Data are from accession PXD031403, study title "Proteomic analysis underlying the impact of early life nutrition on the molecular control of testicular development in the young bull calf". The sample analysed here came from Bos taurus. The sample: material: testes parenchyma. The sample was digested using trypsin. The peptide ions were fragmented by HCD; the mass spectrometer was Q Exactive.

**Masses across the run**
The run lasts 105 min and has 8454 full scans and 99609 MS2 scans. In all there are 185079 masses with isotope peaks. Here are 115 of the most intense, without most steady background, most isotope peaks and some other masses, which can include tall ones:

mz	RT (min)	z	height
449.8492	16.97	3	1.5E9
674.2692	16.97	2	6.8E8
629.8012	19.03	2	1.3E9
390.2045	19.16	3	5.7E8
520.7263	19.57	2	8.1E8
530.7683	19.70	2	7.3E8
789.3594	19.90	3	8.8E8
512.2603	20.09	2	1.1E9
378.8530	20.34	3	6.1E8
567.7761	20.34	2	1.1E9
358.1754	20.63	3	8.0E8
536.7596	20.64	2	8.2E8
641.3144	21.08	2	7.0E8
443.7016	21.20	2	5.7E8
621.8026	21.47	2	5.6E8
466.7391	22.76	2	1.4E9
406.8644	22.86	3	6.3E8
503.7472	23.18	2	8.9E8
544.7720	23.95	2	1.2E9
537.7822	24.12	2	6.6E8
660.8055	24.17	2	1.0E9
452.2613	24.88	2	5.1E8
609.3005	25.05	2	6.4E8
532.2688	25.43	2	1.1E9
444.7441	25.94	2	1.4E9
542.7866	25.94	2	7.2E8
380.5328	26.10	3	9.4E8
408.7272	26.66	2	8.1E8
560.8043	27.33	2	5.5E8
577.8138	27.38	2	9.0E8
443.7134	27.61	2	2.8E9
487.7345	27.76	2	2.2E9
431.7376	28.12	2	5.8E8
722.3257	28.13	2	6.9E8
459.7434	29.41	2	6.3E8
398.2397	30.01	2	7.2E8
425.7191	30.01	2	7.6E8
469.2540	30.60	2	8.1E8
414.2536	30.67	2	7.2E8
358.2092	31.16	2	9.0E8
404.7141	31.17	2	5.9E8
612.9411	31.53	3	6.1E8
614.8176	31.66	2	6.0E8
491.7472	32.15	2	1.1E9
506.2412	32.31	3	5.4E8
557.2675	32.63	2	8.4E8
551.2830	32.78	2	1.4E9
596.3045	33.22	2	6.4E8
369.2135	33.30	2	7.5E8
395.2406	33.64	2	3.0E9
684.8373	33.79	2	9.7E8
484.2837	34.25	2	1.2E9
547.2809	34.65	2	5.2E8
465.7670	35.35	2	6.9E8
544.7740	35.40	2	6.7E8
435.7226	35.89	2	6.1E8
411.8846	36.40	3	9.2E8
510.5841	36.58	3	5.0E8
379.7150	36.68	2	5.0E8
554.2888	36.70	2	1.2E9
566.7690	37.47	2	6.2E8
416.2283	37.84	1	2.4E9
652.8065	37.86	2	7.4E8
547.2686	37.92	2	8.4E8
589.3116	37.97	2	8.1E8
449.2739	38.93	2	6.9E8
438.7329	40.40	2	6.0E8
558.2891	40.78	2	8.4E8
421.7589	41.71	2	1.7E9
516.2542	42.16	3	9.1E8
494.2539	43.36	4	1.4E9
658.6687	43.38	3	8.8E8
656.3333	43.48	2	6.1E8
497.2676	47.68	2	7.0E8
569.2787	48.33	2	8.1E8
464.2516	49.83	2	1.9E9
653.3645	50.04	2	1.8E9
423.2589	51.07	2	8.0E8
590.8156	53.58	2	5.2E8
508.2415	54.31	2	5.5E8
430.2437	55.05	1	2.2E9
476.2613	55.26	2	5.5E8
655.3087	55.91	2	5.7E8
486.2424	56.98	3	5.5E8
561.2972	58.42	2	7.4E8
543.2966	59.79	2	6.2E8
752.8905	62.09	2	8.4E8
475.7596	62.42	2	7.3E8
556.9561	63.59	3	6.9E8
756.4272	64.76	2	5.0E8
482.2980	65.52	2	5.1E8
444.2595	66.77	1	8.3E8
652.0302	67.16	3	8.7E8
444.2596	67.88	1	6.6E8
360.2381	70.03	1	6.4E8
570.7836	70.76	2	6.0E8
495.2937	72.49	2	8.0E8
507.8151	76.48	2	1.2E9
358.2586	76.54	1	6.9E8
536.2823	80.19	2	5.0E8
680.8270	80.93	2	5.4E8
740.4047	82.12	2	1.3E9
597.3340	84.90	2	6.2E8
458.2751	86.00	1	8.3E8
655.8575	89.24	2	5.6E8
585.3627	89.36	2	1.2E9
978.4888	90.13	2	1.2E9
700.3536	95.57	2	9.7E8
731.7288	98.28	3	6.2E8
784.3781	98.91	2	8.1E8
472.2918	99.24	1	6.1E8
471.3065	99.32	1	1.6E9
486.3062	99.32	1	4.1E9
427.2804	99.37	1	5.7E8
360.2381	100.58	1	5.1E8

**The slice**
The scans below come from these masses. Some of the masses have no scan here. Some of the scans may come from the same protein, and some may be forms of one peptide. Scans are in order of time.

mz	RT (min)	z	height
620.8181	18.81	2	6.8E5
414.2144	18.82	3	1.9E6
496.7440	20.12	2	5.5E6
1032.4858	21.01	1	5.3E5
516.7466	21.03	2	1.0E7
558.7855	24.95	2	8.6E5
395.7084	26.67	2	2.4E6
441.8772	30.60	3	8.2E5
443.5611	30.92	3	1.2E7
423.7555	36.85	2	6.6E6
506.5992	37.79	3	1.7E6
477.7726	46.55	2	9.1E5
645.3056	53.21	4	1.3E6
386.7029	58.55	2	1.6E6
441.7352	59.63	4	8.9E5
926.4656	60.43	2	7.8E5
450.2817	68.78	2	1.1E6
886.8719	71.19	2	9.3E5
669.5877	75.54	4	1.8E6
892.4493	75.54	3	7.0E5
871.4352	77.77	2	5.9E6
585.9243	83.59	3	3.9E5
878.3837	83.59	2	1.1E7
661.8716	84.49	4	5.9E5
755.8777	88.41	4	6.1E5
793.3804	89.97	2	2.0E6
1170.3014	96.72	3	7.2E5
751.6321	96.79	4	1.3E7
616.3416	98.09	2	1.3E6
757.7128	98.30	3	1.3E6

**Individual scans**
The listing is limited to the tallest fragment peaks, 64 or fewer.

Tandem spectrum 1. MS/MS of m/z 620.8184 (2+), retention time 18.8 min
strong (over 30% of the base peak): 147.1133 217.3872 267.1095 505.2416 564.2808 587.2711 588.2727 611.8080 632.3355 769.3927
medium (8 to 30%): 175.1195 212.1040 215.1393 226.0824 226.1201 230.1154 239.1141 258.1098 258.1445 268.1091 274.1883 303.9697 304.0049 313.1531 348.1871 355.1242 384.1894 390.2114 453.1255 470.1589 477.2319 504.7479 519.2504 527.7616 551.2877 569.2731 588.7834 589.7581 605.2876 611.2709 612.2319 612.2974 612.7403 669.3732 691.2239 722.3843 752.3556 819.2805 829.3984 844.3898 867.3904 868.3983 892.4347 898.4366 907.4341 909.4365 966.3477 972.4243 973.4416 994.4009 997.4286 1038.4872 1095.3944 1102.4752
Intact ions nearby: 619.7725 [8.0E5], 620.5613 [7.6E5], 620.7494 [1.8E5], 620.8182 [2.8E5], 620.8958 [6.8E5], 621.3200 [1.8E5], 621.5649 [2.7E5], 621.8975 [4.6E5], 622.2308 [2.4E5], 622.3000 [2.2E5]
Explained peaks:
175.12  y1
390.21  y3
519.25  y4
632.34  y5
769.39  y6
898.44  y7
564.28  y9^2
215.14  b2
722.38  b6
504.75  y8-H2O^2
505.24  y8-NH3^2
611.81  precursor-H2O^2
612.30  precursor-NH3^2
First choice: LTQEHIESQR
How sure: 0.99
Protein: von Hippel-Lindau tumor suppressor (VHL, A0ABI0NYS2)
Another precursor seems to contribute: ENEDFQESNK [z=2] - y1 147.11, y3 348.19, y4 477.23, y5 605.29, y6 752.36, y7 867.39

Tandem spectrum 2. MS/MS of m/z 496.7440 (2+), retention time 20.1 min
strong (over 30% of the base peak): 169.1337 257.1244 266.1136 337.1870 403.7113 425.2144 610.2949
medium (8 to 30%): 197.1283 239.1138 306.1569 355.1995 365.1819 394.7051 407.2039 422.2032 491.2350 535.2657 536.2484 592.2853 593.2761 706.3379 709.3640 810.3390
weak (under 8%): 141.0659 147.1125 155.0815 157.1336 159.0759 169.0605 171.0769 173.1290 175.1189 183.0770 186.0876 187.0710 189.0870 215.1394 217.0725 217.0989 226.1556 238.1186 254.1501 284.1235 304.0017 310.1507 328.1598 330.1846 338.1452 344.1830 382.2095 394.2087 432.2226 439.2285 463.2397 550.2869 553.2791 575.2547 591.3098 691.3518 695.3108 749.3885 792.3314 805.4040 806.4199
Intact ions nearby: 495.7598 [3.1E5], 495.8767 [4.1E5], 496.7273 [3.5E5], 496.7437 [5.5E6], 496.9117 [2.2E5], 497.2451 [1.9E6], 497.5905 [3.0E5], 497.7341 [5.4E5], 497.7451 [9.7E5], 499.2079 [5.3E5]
Explained peaks:
257.12  y2
328.16  y3
425.21  y4
553.28  y5
610.29  y6
709.36  y7
806.42  y8
403.71  y8^2
432.22  y9^2
187.07  b2
284.12  b3
239.11  y2-H2O
310.15  y3-H2O
407.20  y4-H2O
535.27  y5-H2O
536.25  y5-NH3
592.29  y6-H2O
691.35  y7-H2O
394.71  y8-H2O^2
169.06  b2-H2O
266.11  b3-H2O
365.18  b4-H2O
422.20  b5-H2O
159.08  a2
155.08  internal-GP
169.13  internal-PV-CO
186.09  internal-GQ
197.13  internal-PV
254.15  internal-GPV
306.16  internal-PAH
382.21  internal-PVGQ
First choice: EGPVGQPAHT
How sure: 0.99
Protein: Intraflagellar transport protein 43 homolog (IFT43, Q2TBN9)

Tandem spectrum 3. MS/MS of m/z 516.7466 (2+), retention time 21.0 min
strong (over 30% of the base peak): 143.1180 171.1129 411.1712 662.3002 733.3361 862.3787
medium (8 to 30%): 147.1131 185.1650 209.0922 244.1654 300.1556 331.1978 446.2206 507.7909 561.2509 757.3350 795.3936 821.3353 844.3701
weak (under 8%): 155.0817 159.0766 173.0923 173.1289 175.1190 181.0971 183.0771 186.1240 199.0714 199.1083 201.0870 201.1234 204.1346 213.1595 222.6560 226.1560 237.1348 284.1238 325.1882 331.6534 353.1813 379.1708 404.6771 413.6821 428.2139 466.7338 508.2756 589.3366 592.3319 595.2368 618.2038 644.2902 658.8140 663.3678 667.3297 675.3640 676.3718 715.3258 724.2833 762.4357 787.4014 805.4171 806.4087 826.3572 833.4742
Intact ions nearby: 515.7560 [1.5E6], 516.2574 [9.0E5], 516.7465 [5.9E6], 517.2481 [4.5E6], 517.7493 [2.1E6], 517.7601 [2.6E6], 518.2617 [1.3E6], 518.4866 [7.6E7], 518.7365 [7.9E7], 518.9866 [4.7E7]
Explained peaks:
147.11  y1
244.17  y2
331.20  y3
446.22  y4
561.25  y5
662.30  y6
331.65  y6^2
733.34  y7
862.38  y8
171.11  b2
300.16  b3
226.16  y2-H2O
428.21  y4-H2O
644.29  y6-H2O
715.33  y7-H2O
844.37  y8-H2O
353.18  b4-H2O
143.12  a2
155.08  internal-AT-H2O
173.09  internal-AT
183.08  internal-EA-H2O
201.09  internal-EA
First choice: GLEATDDSPK
How sure: 0.99
Protein: Alanine--tRNA ligase (AARS1, A0AAA9T5V4)

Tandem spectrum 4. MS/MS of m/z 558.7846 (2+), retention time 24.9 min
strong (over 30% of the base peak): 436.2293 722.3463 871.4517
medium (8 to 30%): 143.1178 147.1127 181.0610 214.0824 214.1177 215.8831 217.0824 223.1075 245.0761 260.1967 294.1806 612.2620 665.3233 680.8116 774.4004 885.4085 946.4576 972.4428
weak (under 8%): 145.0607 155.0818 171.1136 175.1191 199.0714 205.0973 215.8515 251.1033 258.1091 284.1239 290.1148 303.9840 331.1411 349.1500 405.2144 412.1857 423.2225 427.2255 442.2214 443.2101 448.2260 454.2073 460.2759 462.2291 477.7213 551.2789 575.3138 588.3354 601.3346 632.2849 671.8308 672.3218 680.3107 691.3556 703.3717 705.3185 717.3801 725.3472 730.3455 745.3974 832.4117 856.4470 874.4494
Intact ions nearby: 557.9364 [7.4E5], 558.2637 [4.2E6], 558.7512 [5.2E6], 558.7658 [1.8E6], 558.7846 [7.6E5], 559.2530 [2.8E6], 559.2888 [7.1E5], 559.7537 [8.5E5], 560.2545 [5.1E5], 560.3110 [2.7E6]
Explained peaks:
175.12  y1
462.23  y4
575.31  y5
703.37  y6
832.41  y7
946.46  y8
171.11  b2
143.12  a2
First choice: AVNEQLTGER
How sure: 0.90
Protein: Centrosomal protein 131 (CEP131, A0A3Q1M407)

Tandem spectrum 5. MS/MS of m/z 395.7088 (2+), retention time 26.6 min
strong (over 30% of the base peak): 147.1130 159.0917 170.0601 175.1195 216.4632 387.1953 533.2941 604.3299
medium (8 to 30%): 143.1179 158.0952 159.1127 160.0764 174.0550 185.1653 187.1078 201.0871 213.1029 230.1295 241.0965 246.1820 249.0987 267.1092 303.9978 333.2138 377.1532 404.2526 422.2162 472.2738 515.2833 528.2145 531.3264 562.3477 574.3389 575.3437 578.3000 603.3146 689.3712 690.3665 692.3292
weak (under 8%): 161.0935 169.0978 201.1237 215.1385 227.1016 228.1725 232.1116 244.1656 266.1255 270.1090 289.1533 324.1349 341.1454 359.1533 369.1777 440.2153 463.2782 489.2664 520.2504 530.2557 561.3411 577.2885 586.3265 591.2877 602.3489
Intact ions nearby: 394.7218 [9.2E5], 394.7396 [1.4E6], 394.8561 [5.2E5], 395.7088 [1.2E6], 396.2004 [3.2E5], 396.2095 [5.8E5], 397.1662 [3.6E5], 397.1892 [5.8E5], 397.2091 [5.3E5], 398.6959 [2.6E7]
Explained peaks:
147.11  y1
246.18  y2
333.21  y3
404.25  y4
533.29  y5
604.33  y6
228.17  y2-H2O
515.28  y5-H2O
586.33  y6-H2O
230.13  a2
387.20  precursor-NH3^2
159.09  imm. W
First choice: WAEASVK
How sure: 0.99
Protein: Intraflagellar transport protein 43 homolog (IFT43, Q2TBN9)

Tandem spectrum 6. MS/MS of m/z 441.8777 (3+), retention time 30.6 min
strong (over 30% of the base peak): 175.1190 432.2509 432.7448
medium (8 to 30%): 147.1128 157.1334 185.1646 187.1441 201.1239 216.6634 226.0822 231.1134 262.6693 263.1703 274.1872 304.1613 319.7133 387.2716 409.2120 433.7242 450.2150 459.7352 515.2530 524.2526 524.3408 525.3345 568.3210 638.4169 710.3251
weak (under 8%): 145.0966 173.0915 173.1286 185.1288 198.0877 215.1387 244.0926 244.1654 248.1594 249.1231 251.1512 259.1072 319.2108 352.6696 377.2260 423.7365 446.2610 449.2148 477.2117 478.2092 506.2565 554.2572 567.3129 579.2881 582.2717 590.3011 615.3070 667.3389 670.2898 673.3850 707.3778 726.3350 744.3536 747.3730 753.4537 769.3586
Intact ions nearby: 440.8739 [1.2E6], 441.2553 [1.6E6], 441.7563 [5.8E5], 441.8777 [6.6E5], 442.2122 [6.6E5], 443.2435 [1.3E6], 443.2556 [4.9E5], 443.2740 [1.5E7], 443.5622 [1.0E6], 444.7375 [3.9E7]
Explained peaks:
175.12  y1
304.16  y2
352.67  y5^2
409.21  y6^2
459.74  y7^2
524.25  y8^2
515.25  y8-H2O^2
259.11  b2-H2O
249.12  a2
First choice: EFETIERDER
How sure: 0.99
Protein: Cleavage and polyadenylation specificity factor subunit 1 (CPSF1, Q10569)

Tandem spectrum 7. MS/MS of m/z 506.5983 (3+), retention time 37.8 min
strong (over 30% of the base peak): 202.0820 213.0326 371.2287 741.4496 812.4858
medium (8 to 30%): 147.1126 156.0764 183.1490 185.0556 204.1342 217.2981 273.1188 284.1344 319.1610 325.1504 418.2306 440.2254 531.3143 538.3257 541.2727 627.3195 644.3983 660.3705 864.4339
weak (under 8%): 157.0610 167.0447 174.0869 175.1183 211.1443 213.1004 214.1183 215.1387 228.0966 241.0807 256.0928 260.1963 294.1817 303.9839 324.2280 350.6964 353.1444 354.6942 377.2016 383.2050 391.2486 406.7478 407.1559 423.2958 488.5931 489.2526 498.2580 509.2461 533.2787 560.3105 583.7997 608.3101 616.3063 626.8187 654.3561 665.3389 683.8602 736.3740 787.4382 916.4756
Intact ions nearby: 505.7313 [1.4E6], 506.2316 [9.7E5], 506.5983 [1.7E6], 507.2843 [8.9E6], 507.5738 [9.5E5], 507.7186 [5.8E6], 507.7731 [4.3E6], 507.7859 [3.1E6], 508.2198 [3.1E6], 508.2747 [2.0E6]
Explained peaks:
156.08  y1
213.10  y2
284.13  y3
383.21  y4
440.23  y5
541.27  y6
654.36  y7
509.25  b5
608.31  b6
665.34  b7
736.37  b8
864.43  b9
418.23  y9-H2O^2
First choice: AVHNSVGAQLTGVAGH
How sure: 0.99
Protein: Zinc finger CCHC-type containing 3 (ZCCHC3, A1A4J3)
Another precursor seems to contribute: SNAPILVDGK [z=2] - y1 147.11, b2 202.08, y2 204.13, b3 273.12, y3 319.16, y5 531.31, y6 644.40, y7 741.45, y8 812.49

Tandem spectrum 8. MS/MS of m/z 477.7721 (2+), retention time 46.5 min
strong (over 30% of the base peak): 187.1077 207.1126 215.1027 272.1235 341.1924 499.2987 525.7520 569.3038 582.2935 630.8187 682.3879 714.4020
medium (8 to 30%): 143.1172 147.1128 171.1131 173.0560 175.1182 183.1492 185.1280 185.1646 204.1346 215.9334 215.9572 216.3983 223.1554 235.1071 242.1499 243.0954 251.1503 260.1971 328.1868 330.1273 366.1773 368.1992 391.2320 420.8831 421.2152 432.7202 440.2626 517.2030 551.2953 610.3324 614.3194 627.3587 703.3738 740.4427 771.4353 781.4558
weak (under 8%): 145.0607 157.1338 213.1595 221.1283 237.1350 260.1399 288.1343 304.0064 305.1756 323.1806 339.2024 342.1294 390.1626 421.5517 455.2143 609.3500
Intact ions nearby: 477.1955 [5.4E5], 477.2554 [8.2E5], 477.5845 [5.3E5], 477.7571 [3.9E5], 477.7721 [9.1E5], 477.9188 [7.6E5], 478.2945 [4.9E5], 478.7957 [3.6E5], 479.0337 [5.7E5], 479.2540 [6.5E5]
Explained peaks:
175.12  y1
499.30  y4
627.36  y5
740.44  y6
215.10  b2
328.19  b3
610.33  y5-NH3
187.11  a2
339.20  internal-LQP
First choice: DVLQPLNR
How sure: 0.99
Protein: SH3 domain binding protein 1 (SH3BP1, E1BH11)

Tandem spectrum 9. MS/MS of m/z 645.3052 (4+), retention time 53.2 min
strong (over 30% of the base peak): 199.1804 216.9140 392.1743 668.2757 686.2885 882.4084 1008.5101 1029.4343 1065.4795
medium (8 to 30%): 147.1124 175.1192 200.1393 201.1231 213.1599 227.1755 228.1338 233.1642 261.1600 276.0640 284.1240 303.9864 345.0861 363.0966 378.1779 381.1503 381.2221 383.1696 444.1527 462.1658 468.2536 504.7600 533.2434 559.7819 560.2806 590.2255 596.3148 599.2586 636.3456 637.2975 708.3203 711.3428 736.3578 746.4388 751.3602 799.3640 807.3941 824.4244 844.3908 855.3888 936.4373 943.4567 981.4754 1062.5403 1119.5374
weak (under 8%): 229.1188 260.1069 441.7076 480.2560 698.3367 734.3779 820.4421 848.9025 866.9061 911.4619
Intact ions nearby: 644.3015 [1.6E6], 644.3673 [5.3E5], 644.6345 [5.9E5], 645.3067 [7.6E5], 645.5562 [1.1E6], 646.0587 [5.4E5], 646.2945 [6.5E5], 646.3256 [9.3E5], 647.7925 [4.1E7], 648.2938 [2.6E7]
Explained peaks:
147.11  y1
381.22  y3
468.25  y4
596.31  y5
711.34  y6
824.42  y7
911.46  y8
1008.51  y9
504.76  y9^2
799.36  y14^2
533.24  y14^3
848.90  y15^2
381.15  b3
599.26  b5
686.29  b6
392.17  b7^2
882.41  b8
441.71  b8^2
981.48  b9
807.39  y7-NH3
1119.54  y10-NH3
559.78  y10-H2O^2
560.28  y10-NH3^2
668.28  b6-H2O
383.17  b7-H2O^2
200.14  internal-VQ-CO
201.12  internal-SL
228.13  internal-VQ
229.12  internal-LD
260.11  internal-VC(+57.02)
276.06  internal-C(+57.02)D
345.09  internal-C(+57.02)DS-H2O
363.10  internal-C(+57.02)DS
462.17  internal-VC(+57.02)DS
First choice: NEHFASPVVC(+57.02)DSVQPSLDQSPHK
How sure: 0.99
Protein: RAB11-binding protein RELCH (RELCH, A0A3Q1M766)

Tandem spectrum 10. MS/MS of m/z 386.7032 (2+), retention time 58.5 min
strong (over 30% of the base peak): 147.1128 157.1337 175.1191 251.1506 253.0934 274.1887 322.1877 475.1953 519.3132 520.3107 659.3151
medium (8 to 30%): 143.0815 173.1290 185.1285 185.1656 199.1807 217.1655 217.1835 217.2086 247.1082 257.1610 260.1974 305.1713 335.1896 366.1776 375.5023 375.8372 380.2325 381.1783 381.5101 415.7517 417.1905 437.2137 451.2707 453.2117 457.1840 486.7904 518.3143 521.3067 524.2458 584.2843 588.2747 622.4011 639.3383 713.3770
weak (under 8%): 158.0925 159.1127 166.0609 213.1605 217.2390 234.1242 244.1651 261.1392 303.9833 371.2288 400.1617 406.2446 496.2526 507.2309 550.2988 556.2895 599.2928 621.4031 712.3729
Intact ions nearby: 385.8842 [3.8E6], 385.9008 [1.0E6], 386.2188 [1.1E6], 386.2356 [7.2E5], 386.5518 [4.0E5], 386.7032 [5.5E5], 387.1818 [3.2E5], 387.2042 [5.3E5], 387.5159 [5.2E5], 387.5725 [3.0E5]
Explained peaks:
475.20  y4
588.27  y5
659.32  y6
185.13  b2
550.30  b5
457.18  y4-H2O
157.13  a2
322.19  internal-ALH
366.18  internal-LHN(+0.98)
400.16  internal-HN(+0.98)F
437.21  internal-ALHN(+0.98)
First choice: LALHN(+0.98)FG
How sure: 0.95
Protein: Nuclear transport factor 2 (NUTF2, Q32KP9)

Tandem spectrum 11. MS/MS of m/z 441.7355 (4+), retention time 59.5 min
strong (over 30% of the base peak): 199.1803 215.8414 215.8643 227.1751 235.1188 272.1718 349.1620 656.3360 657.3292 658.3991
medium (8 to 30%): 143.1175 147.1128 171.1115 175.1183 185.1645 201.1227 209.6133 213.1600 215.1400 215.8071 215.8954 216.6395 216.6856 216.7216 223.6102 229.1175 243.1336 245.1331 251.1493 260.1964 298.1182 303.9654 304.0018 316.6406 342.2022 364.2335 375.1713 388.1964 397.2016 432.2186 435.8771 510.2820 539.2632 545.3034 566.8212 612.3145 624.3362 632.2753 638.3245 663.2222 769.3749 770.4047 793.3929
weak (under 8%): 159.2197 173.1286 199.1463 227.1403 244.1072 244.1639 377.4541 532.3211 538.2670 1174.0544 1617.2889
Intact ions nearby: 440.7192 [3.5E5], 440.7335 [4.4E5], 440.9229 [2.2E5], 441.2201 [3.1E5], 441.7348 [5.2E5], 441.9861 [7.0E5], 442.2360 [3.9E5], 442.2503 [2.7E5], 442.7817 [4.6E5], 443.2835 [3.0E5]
Explained peaks:
175.12  y1
272.17  y2
656.34  y6
793.39  y7
397.20  y7^2
510.28  y9^2
566.82  y10^2
624.34  y11^2
235.12  b2
349.16  b3
223.61  b4^2
632.28  b6
316.64  b6^2
638.32  y6-H2O
388.20  y7-H2O^2
342.20  internal-DIL
364.23  internal-LLH
First choice: PHNPADILLHPTGEPR
How sure: 0.99
Protein: a variant or close relative of Tensin-1 (TNS1, Q9GLM4)

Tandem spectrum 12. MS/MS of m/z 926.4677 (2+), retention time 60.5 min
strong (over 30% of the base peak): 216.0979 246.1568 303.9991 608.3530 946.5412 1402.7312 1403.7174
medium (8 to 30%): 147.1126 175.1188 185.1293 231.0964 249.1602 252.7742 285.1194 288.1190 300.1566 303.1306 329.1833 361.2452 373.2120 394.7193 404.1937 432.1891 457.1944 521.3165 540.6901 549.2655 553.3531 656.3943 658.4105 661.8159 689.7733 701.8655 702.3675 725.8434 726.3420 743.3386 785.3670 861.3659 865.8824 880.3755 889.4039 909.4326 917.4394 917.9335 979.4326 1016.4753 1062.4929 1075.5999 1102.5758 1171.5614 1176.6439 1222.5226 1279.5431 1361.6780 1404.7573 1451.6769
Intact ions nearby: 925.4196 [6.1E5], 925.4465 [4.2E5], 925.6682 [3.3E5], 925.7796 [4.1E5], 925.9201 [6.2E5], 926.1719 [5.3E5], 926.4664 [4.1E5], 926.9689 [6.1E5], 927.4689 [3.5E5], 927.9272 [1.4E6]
Explained peaks:
175.12  y1
246.16  y2
608.35  y6
946.54  y9
1075.60  y10
1176.64  y11
1402.73  y13
701.87  y13^2
216.10  b2
303.13  b3
285.12  b3-H2O
432.19  b4-H2O
457.19  internal-PETE
702.37  y13^2 M+1
First choice: SQSFPETEPQLPPAPAR
How sure: 0.99
Protein: Tensin-1 (TNS1, Q9GLM4)

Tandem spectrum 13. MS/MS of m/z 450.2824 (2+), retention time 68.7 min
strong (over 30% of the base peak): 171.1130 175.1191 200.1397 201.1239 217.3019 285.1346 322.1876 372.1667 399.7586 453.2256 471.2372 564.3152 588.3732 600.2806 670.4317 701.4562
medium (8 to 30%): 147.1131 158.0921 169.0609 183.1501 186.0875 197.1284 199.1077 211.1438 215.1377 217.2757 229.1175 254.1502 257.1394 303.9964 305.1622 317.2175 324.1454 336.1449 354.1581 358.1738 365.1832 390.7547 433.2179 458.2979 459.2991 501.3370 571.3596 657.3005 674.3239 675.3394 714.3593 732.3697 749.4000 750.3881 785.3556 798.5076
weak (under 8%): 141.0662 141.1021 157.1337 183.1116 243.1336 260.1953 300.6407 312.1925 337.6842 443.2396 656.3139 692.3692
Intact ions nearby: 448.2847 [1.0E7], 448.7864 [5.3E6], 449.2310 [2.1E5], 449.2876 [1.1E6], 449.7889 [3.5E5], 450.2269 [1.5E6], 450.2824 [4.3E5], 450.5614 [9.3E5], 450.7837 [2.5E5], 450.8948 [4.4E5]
Explained peaks:
147.11  y1
260.20  y2
317.22  y3
501.34  y5
588.37  y6
701.46  y7
798.51  y8
399.76  y8^2
199.11  b2
312.19  b3
390.75  y8-H2O^2
171.11  a2
First choice: TPLSALGLK
How sure: 0.99
Protein: Tensin-1 (TNS1, Q9GLM4)

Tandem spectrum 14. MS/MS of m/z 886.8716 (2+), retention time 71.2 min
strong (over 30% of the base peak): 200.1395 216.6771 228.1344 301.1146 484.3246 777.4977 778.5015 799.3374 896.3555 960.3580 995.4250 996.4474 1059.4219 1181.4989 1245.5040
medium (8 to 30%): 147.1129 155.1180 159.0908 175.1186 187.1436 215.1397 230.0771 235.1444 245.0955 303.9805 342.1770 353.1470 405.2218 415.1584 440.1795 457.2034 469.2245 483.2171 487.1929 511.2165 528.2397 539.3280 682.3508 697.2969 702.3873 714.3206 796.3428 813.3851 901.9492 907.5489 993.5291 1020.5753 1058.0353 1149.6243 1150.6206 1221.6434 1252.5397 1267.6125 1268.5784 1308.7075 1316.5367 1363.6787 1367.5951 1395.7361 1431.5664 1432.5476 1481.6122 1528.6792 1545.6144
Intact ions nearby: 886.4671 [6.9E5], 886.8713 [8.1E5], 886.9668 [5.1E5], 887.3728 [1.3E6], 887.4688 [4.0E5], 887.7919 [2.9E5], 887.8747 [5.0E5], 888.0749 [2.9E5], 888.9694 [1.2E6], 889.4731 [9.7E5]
Explained peaks:
175.12  y1
469.22  y3
960.36  y7
1059.42  y8
1245.50  y9
1316.54  y10
1431.57  y11
1545.61  y12
228.13  b2
342.18  b3
457.20  b4
528.24  b5
714.32  b6
813.39  b7
405.22  y3-CH4SO
896.36  y7-CH4SO
995.43  y8-CH4SO
1181.50  y9-CH4SO
1252.54  y10-CH4SO
1481.61  y12-CH4SO
440.18  b4-NH3
511.22  b5-NH3
697.30  b6-NH3
200.14  a2
301.11  internal-NDA
487.19  internal-NDAW
159.09  imm. W
First choice: NINDAWVC(+57.02)TN(+0.98)DM(+15.99)FR
How sure: 0.95
Protein: Nuclear transport factor 2 (NUTF2, Q32KP9)

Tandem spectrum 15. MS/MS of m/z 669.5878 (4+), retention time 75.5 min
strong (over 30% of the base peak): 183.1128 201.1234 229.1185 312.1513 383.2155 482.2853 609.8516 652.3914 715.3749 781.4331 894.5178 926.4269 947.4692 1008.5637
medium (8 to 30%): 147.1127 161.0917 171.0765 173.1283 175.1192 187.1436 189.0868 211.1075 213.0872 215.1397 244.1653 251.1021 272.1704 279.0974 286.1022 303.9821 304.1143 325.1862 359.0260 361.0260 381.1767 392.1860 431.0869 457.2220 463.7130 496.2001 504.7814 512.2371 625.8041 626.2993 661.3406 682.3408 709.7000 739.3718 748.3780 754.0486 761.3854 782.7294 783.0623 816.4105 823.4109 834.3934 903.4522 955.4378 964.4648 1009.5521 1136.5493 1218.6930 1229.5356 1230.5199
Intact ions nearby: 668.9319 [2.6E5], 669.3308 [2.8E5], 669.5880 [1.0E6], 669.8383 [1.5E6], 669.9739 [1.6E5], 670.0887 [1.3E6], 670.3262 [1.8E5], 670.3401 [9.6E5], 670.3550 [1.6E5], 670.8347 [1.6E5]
Explained peaks:
175.12  y1
383.22  y3
482.29  y4
652.39  y6
781.43  y7
894.52  y8
1008.56  y9
504.78  y9^2
1218.69  y11
609.85  y11^2
715.37  y19^3
782.73  y21^3
816.41  y22^3
229.12  b2
834.39  b15^2
211.11  b2-H2O
201.12  a2
161.09  internal-TS-CO
171.08  internal-TS-H2O
189.09  internal-TS
213.09  internal-DP
286.10  internal-TSD-H2O
304.11  internal-TSD
325.19  internal-PLN
783.06  y21^3 M+1
First choice: EVTSDPSRTPEEEPLNLEGLVAHR
How sure: 0.90
Protein: Tensin-1 (TNS1, Q9GLM4)

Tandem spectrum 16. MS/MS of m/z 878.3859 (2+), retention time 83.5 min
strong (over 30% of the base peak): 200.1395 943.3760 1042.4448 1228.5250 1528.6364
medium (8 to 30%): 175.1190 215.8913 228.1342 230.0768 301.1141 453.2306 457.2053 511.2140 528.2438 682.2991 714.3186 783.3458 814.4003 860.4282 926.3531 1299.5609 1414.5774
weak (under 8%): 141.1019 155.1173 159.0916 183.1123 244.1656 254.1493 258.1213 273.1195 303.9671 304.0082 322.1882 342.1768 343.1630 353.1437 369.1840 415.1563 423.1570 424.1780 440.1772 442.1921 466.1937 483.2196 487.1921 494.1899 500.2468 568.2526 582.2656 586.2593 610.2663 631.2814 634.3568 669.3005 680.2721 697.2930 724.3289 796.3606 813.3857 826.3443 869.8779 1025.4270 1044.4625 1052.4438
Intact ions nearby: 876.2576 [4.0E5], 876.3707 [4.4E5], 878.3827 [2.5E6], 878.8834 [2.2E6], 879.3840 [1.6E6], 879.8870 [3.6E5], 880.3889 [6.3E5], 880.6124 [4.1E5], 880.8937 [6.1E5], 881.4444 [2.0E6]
Relative to scan 14, the neutral mass is about 16.97 Da lighter. The peaks in common include that scan's b2, b3, b4, b5, b6, b7 and y1. Shifted by that mass: that scan's y7 to 943.38, y8 to 1042.44, y9 to 1228.53, y10 to 1299.56, y11 to 1414.58.
Explained peaks:
175.12  y1
322.19  y2
453.23  y3
568.25  y4
682.30  y5
783.35  y6
943.38  y7
1042.44  y8
1228.53  y9
1299.56  y10
1414.58  y11
1528.64  y12
228.13  b2
342.18  b3
457.21  b4
528.24  b5
714.32  b6
813.39  b7
926.35  y7-NH3
1025.43  y8-NH3
440.18  b4-NH3
511.21  b5-NH3
697.29  b6-NH3
796.36  b7-NH3
200.14  a2
500.25  a5
869.88  precursor-NH3^2
230.08  internal-ND
258.12  internal-AW
301.11  internal-NDA
343.16  internal-IND
487.19  internal-NDAW
159.09  imm. W
First choice: NINDAWVC(+57.02)TNDMFR
How sure: 0.99
Protein: Nuclear transport factor 2 (NUTF2, Q32KP9)

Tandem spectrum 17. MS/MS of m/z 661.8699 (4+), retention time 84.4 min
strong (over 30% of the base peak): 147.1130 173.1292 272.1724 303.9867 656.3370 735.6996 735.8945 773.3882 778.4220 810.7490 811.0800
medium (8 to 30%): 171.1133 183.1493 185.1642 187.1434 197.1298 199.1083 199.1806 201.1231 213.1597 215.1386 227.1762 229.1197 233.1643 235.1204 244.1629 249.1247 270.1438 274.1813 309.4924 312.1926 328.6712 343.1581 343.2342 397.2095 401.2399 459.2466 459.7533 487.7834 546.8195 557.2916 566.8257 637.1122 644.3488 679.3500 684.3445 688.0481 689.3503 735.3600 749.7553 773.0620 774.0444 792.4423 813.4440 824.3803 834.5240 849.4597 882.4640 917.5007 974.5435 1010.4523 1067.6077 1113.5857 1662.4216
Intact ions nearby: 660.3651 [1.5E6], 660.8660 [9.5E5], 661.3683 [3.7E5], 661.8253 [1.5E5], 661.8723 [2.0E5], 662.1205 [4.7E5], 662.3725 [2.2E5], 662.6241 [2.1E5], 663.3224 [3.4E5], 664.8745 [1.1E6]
Compared with scan 11, this peptide measures about 880.54 Da heavier. The peaks in common include that scan's y2, y6 and y10^2.
Explained peaks:
272.17  y2
656.34  y6
328.67  y6^2
566.83  y10^2
882.46  y16^2
688.05  y19^3
778.42  y22^3
199.11  b2
312.19  b3
813.44  b16^2
171.11  a2
397.21  internal-PADI
First choice: TPLSALGLKPHNPADILLHPTGEPR
How sure: 0.90
Protein: a variant or close relative of Tensin-1 (TNS1, Q9GLM4)

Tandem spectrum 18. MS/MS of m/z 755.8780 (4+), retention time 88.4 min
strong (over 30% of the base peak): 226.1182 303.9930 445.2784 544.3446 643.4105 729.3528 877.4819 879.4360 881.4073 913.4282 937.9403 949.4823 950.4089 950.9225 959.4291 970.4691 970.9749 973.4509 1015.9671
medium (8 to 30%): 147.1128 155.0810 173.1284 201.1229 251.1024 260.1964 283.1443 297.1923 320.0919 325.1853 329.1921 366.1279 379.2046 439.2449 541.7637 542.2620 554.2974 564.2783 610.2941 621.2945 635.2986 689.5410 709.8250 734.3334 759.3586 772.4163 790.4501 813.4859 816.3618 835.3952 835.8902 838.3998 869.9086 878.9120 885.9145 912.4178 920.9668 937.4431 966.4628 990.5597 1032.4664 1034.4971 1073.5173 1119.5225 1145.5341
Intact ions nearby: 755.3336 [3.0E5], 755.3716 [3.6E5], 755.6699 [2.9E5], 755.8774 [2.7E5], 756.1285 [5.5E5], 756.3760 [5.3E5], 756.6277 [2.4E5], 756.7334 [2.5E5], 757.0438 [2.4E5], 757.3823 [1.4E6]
Explained peaks:
147.11  y1
260.20  y2
445.28  y4
544.34  y5
643.41  y6
790.45  y7
877.48  y8
439.24  y8^2
990.56  y9
379.20  b3
835.89  b15^2
959.43  b17^2
1015.97  b18^2
813.49  y8-CH4SO
950.41  b17-H2O^2
First choice: IQHSITAQDHQ(+0.98)PTPDSC(+57.02)IISM(+15.99)VVGQLK
How sure: 0.35
Close rivals: IQHSITAQ(+0.98)DHQPTPDSC(+57.02)IISM(+15.99)VVGQLK, 0.30; IQHSITAQDHQPTPDSC(+57.02)IISM(+15.99)VVGQLK via the M+1 peak, 0.10; IQ(+0.98)HSITAQDHQPTPDSC(+57.02)IISM(+15.99)VVGQLK, 0.05
Protein: Nuclear transport factor 2 (NUTF2, Q32KP9), if the peptide is right

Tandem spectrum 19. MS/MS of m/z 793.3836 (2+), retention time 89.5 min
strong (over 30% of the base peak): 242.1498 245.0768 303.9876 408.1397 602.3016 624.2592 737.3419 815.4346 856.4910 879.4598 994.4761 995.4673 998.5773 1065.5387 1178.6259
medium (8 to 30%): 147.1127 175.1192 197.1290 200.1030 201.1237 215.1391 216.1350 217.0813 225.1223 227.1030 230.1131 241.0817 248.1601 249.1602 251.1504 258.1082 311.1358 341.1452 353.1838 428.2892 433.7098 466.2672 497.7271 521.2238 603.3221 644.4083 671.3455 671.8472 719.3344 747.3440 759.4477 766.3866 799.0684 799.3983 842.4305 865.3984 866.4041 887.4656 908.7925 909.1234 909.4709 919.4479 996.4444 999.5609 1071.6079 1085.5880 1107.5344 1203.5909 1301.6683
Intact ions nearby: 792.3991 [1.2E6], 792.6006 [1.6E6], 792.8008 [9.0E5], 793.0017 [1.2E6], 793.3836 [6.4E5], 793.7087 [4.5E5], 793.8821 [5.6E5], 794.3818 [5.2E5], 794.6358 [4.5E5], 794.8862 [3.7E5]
Explained peaks:
147.11  y1
248.16  y2
466.27  y4
603.32  y5
766.39  y6
1065.54  y9
1178.63  y10
671.35  y11^2
245.08  b2
408.14  b3
521.22  b4
217.08  a2
671.85  y11^2 M+1
First choice: DEYLADLYHFATK
How sure: 0.99
Protein: SH3 domain binding protein 1 (SH3BP1, E1BH11)

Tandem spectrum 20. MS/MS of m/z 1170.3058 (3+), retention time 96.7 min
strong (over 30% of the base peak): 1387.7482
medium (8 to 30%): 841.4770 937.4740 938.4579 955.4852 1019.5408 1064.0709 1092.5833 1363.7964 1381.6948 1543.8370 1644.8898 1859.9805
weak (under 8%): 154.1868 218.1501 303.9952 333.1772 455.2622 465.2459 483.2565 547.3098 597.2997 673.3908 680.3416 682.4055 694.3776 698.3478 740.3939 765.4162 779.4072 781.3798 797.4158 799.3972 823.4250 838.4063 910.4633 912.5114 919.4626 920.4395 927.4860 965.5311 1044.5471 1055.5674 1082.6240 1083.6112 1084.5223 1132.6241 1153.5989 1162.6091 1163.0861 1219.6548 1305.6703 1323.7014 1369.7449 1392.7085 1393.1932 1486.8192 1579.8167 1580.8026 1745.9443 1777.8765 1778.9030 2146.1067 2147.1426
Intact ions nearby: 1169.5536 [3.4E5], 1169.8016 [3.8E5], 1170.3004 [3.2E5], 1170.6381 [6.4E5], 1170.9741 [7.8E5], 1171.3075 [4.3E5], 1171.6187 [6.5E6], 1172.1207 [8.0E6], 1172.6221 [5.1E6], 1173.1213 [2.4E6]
Explained peaks:
673.39  y7
841.48  y9
912.51  y10
1082.62  y12
1363.80  y15
682.41  y15^2
1084.52  b10
1381.69  b13
1579.82  b15
1777.88  b17
2146.11  b21
First choice: VSDRPASEELPSIPTPTPATVPALGLAPAPASVATK
How sure: 0.85
Protein: SH3 domain binding protein 1 (SH3BP1, E1BH11)

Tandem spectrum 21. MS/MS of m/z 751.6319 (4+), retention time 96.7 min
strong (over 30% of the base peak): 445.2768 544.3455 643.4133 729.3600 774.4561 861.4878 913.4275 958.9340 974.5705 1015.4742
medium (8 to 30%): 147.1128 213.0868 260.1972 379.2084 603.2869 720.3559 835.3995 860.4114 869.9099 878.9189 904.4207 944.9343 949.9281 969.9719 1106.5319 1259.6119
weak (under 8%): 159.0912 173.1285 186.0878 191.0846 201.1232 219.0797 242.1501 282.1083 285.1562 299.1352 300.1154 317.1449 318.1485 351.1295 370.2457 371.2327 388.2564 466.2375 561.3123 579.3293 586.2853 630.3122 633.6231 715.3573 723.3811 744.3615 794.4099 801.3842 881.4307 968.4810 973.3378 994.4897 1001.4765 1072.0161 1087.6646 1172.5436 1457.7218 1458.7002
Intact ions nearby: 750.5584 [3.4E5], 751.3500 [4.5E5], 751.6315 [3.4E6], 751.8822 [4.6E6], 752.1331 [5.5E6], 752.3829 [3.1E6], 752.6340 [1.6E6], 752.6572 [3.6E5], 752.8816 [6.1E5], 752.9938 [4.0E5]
Explained peaks:
147.11  y1
260.20  y2
388.26  y3
445.28  y4
544.35  y5
643.41  y6
774.46  y7
861.49  y8
974.57  y9
1087.66  y10
242.15  b2
379.21  b3
466.24  b4
579.33  b5
994.49  b9
1259.61  b11
630.31  b11^2
1457.72  b13
729.36  b13^2
835.40  b15^2
878.92  b16^2
586.29  b16^3
958.93  b17^2
1015.47  b18^2
1072.02  b19^2
370.25  y3-H2O
371.23  y3-NH3
561.31  b5-H2O
720.36  b13-H2O^2
869.91  b16-H2O^2
949.93  b17-H2O^2
1106.53  b20-H2O^2
1172.54  b21-NH3^2
173.13  internal-SI-CO
186.09  internal-GQ
191.08  internal-SM-CO
201.12  internal-SI
213.09  internal-PD
219.08  internal-SM
285.16  internal-VGQ
318.15  internal-SMV
First choice: IQHSITAQDHQPTPDSC(+57.02)IISMVVGQLK
How sure: 0.99
Protein: Nuclear transport factor 2 (NUTF2, Q32KP9)

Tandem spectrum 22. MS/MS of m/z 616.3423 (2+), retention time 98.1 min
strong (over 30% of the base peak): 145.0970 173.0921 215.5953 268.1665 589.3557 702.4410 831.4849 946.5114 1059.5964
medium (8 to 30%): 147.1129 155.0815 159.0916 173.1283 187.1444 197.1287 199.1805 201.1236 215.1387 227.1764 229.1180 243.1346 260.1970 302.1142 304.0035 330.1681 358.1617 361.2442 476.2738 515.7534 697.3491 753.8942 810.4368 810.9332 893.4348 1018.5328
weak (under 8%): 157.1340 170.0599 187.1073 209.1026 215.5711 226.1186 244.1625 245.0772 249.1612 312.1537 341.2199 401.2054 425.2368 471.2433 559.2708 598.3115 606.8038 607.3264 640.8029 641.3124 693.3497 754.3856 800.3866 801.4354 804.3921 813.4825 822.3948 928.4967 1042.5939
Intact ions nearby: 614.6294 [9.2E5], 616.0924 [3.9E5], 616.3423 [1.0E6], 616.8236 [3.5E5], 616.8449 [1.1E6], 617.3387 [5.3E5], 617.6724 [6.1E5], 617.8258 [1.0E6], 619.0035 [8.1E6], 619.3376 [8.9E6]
Explained peaks:
147.11  y1
260.20  y2
361.24  y3
476.27  y4
589.36  y5
702.44  y6
831.48  y7
946.51  y8
1059.60  y9
173.09  b2
401.21  b4
813.48  y7-H2O
928.50  y8-H2O
155.08  b2-H2O
268.17  b3-H2O
145.10  a2
187.14  internal-TL-CO
197.13  internal-TL-H2O
199.18  internal-LL-CO
201.12  internal-LD-CO
215.14  internal-TL
227.18  internal-LL
229.12  internal-LD
243.13  internal-EL
245.08  internal-DE
312.15  internal-TLD-H2O
330.17  internal-TLD
358.16  internal-LDE
471.24  internal-LDEL
First choice: ATLDELLDTLK
How sure: 0.99
Protein: Centrosomal protein 131 (CEP131, A0A3Q1M407)

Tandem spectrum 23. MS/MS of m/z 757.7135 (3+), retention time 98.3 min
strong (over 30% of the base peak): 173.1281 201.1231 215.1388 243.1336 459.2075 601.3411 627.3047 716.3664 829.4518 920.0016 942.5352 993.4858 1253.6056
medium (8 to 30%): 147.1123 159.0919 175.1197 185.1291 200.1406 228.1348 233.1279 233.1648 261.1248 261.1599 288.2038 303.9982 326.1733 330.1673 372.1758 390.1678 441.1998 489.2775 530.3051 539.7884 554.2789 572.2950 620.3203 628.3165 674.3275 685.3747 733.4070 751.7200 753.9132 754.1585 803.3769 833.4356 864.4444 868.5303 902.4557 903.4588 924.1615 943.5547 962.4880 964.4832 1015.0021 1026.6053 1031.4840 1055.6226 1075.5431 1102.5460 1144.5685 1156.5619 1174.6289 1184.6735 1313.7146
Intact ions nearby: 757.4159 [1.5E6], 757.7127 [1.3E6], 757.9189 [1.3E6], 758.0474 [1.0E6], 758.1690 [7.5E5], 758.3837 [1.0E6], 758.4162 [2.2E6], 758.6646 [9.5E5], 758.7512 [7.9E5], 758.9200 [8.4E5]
Explained peaks:
147.11  y1
674.33  y6
803.38  y7
1031.48  y9
1144.57  y10
833.44  y15^2
964.48  y17^2
1015.00  y18^2
243.13  b2
903.46  b16^2
326.17  b3-H2O
215.14  a2
751.72  precursor-H2O^3
First choice: ELTFDTHALVLDLEAHGFDK
How sure: 0.90
Protein: Coiled-coil domain containing 90B (CCDC90B, A0AAA9TGQ0)
Another precursor seems to contribute: SLEELLLDANQLR [z=2] - y1 175.12, b2 201.12, y2 288.20, b3 330.17, b4 459.21, y4 530.31, b5 572.30, y5 601.34, b6 685.37, y6 716.37, y7 829.45, y8 942.54, y9 1055.62, y10 1184.67, y11 1313.71

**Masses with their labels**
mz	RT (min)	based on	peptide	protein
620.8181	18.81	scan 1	LTQEHIESQR	VHL
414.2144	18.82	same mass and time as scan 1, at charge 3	LTQEHIESQR	VHL
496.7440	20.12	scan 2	EGPVGQPAHT	IFT43
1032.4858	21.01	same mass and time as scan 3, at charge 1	GLEATDDSPK	AARS1
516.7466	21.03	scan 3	GLEATDDSPK	AARS1
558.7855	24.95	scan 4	AVNEQLTGER	CEP131
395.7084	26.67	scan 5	WAEASVK	IFT43
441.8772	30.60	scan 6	EFETIERDER	CPSF1
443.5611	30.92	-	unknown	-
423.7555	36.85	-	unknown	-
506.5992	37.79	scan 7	AVHNSVGAQLTGVAGH	ZCCHC3
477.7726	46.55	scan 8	DVLQPLNR	SH3BP1
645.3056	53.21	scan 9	NEHFASPVVC(+57.02)DSVQPSLDQSPHK	RELCH
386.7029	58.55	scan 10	LALHN(+0.98)FG	NUTF2
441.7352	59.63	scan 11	PHNPADILLHPTGEPR	a variant or close relative of TNS1
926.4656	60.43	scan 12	SQSFPETEPQLPPAPAR	TNS1
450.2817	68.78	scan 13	TPLSALGLK	TNS1
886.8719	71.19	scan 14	NINDAWVC(+57.02)TN(+0.98)DM(+15.99)FR	NUTF2
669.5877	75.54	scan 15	EVTSDPSRTPEEEPLNLEGLVAHR	TNS1
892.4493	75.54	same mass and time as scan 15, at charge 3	EVTSDPSRTPEEEPLNLEGLVAHR	TNS1
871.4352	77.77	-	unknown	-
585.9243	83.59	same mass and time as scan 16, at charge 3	NINDAWVC(+57.02)TNDMFR	NUTF2
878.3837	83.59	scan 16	NINDAWVC(+57.02)TNDMFR	NUTF2
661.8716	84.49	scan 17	TPLSALGLKPHNPADILLHPTGEPR	a variant or close relative of TNS1
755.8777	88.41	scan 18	IQHSITAQDHQ(+0.98)PTPDSC(+57.02)IISM(+15.99)VVGQLK (only a guess)	NUTF2, if the peptide is right
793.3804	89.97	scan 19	DEYLADLYHFATK	SH3BP1
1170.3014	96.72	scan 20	VSDRPASEELPSIPTPTPATVPALGLAPAPASVATK	SH3BP1
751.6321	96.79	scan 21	IQHSITAQDHQPTPDSC(+57.02)IISMVVGQLK	NUTF2
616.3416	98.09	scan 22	ATLDELLDTLK	CEP131
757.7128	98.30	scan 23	ELTFDTHALVLDLEAHGFDK	CCDC90B

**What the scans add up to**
- Scans 2 and 5: 2 peptides of Intraflagellar transport protein 43 homolog (IFT43, Q2TBN9). These scans cover residues 62-68 and 198-207 of its 207 residues.
- Scans 4 and 22: 2 peptides of Centrosomal protein 131 (CEP131, A0A3Q1M407). These scans cover residues 474-484 and 1000-1009 of its 1110 residues.
- Scans 8, 19 and 20: 3 peptides of SH3 domain binding protein 1 (SH3BP1, E1BH11). These scans cover residues 122-129, 205-217 and 488-523 of its 693 residues.
- Scans 10, 14, 16 and 21: 3 peptides of Nuclear transport factor 2 (NUTF2, Q32KP9). These scans cover residues 64-90 and 107-127 of its 127 residues. Scan 18 may belong here too.
- Scans 11, 12, 13, 15 and 17: 5 peptides of Tensin-1 (TNS1, Q9GLM4) or of its close relatives.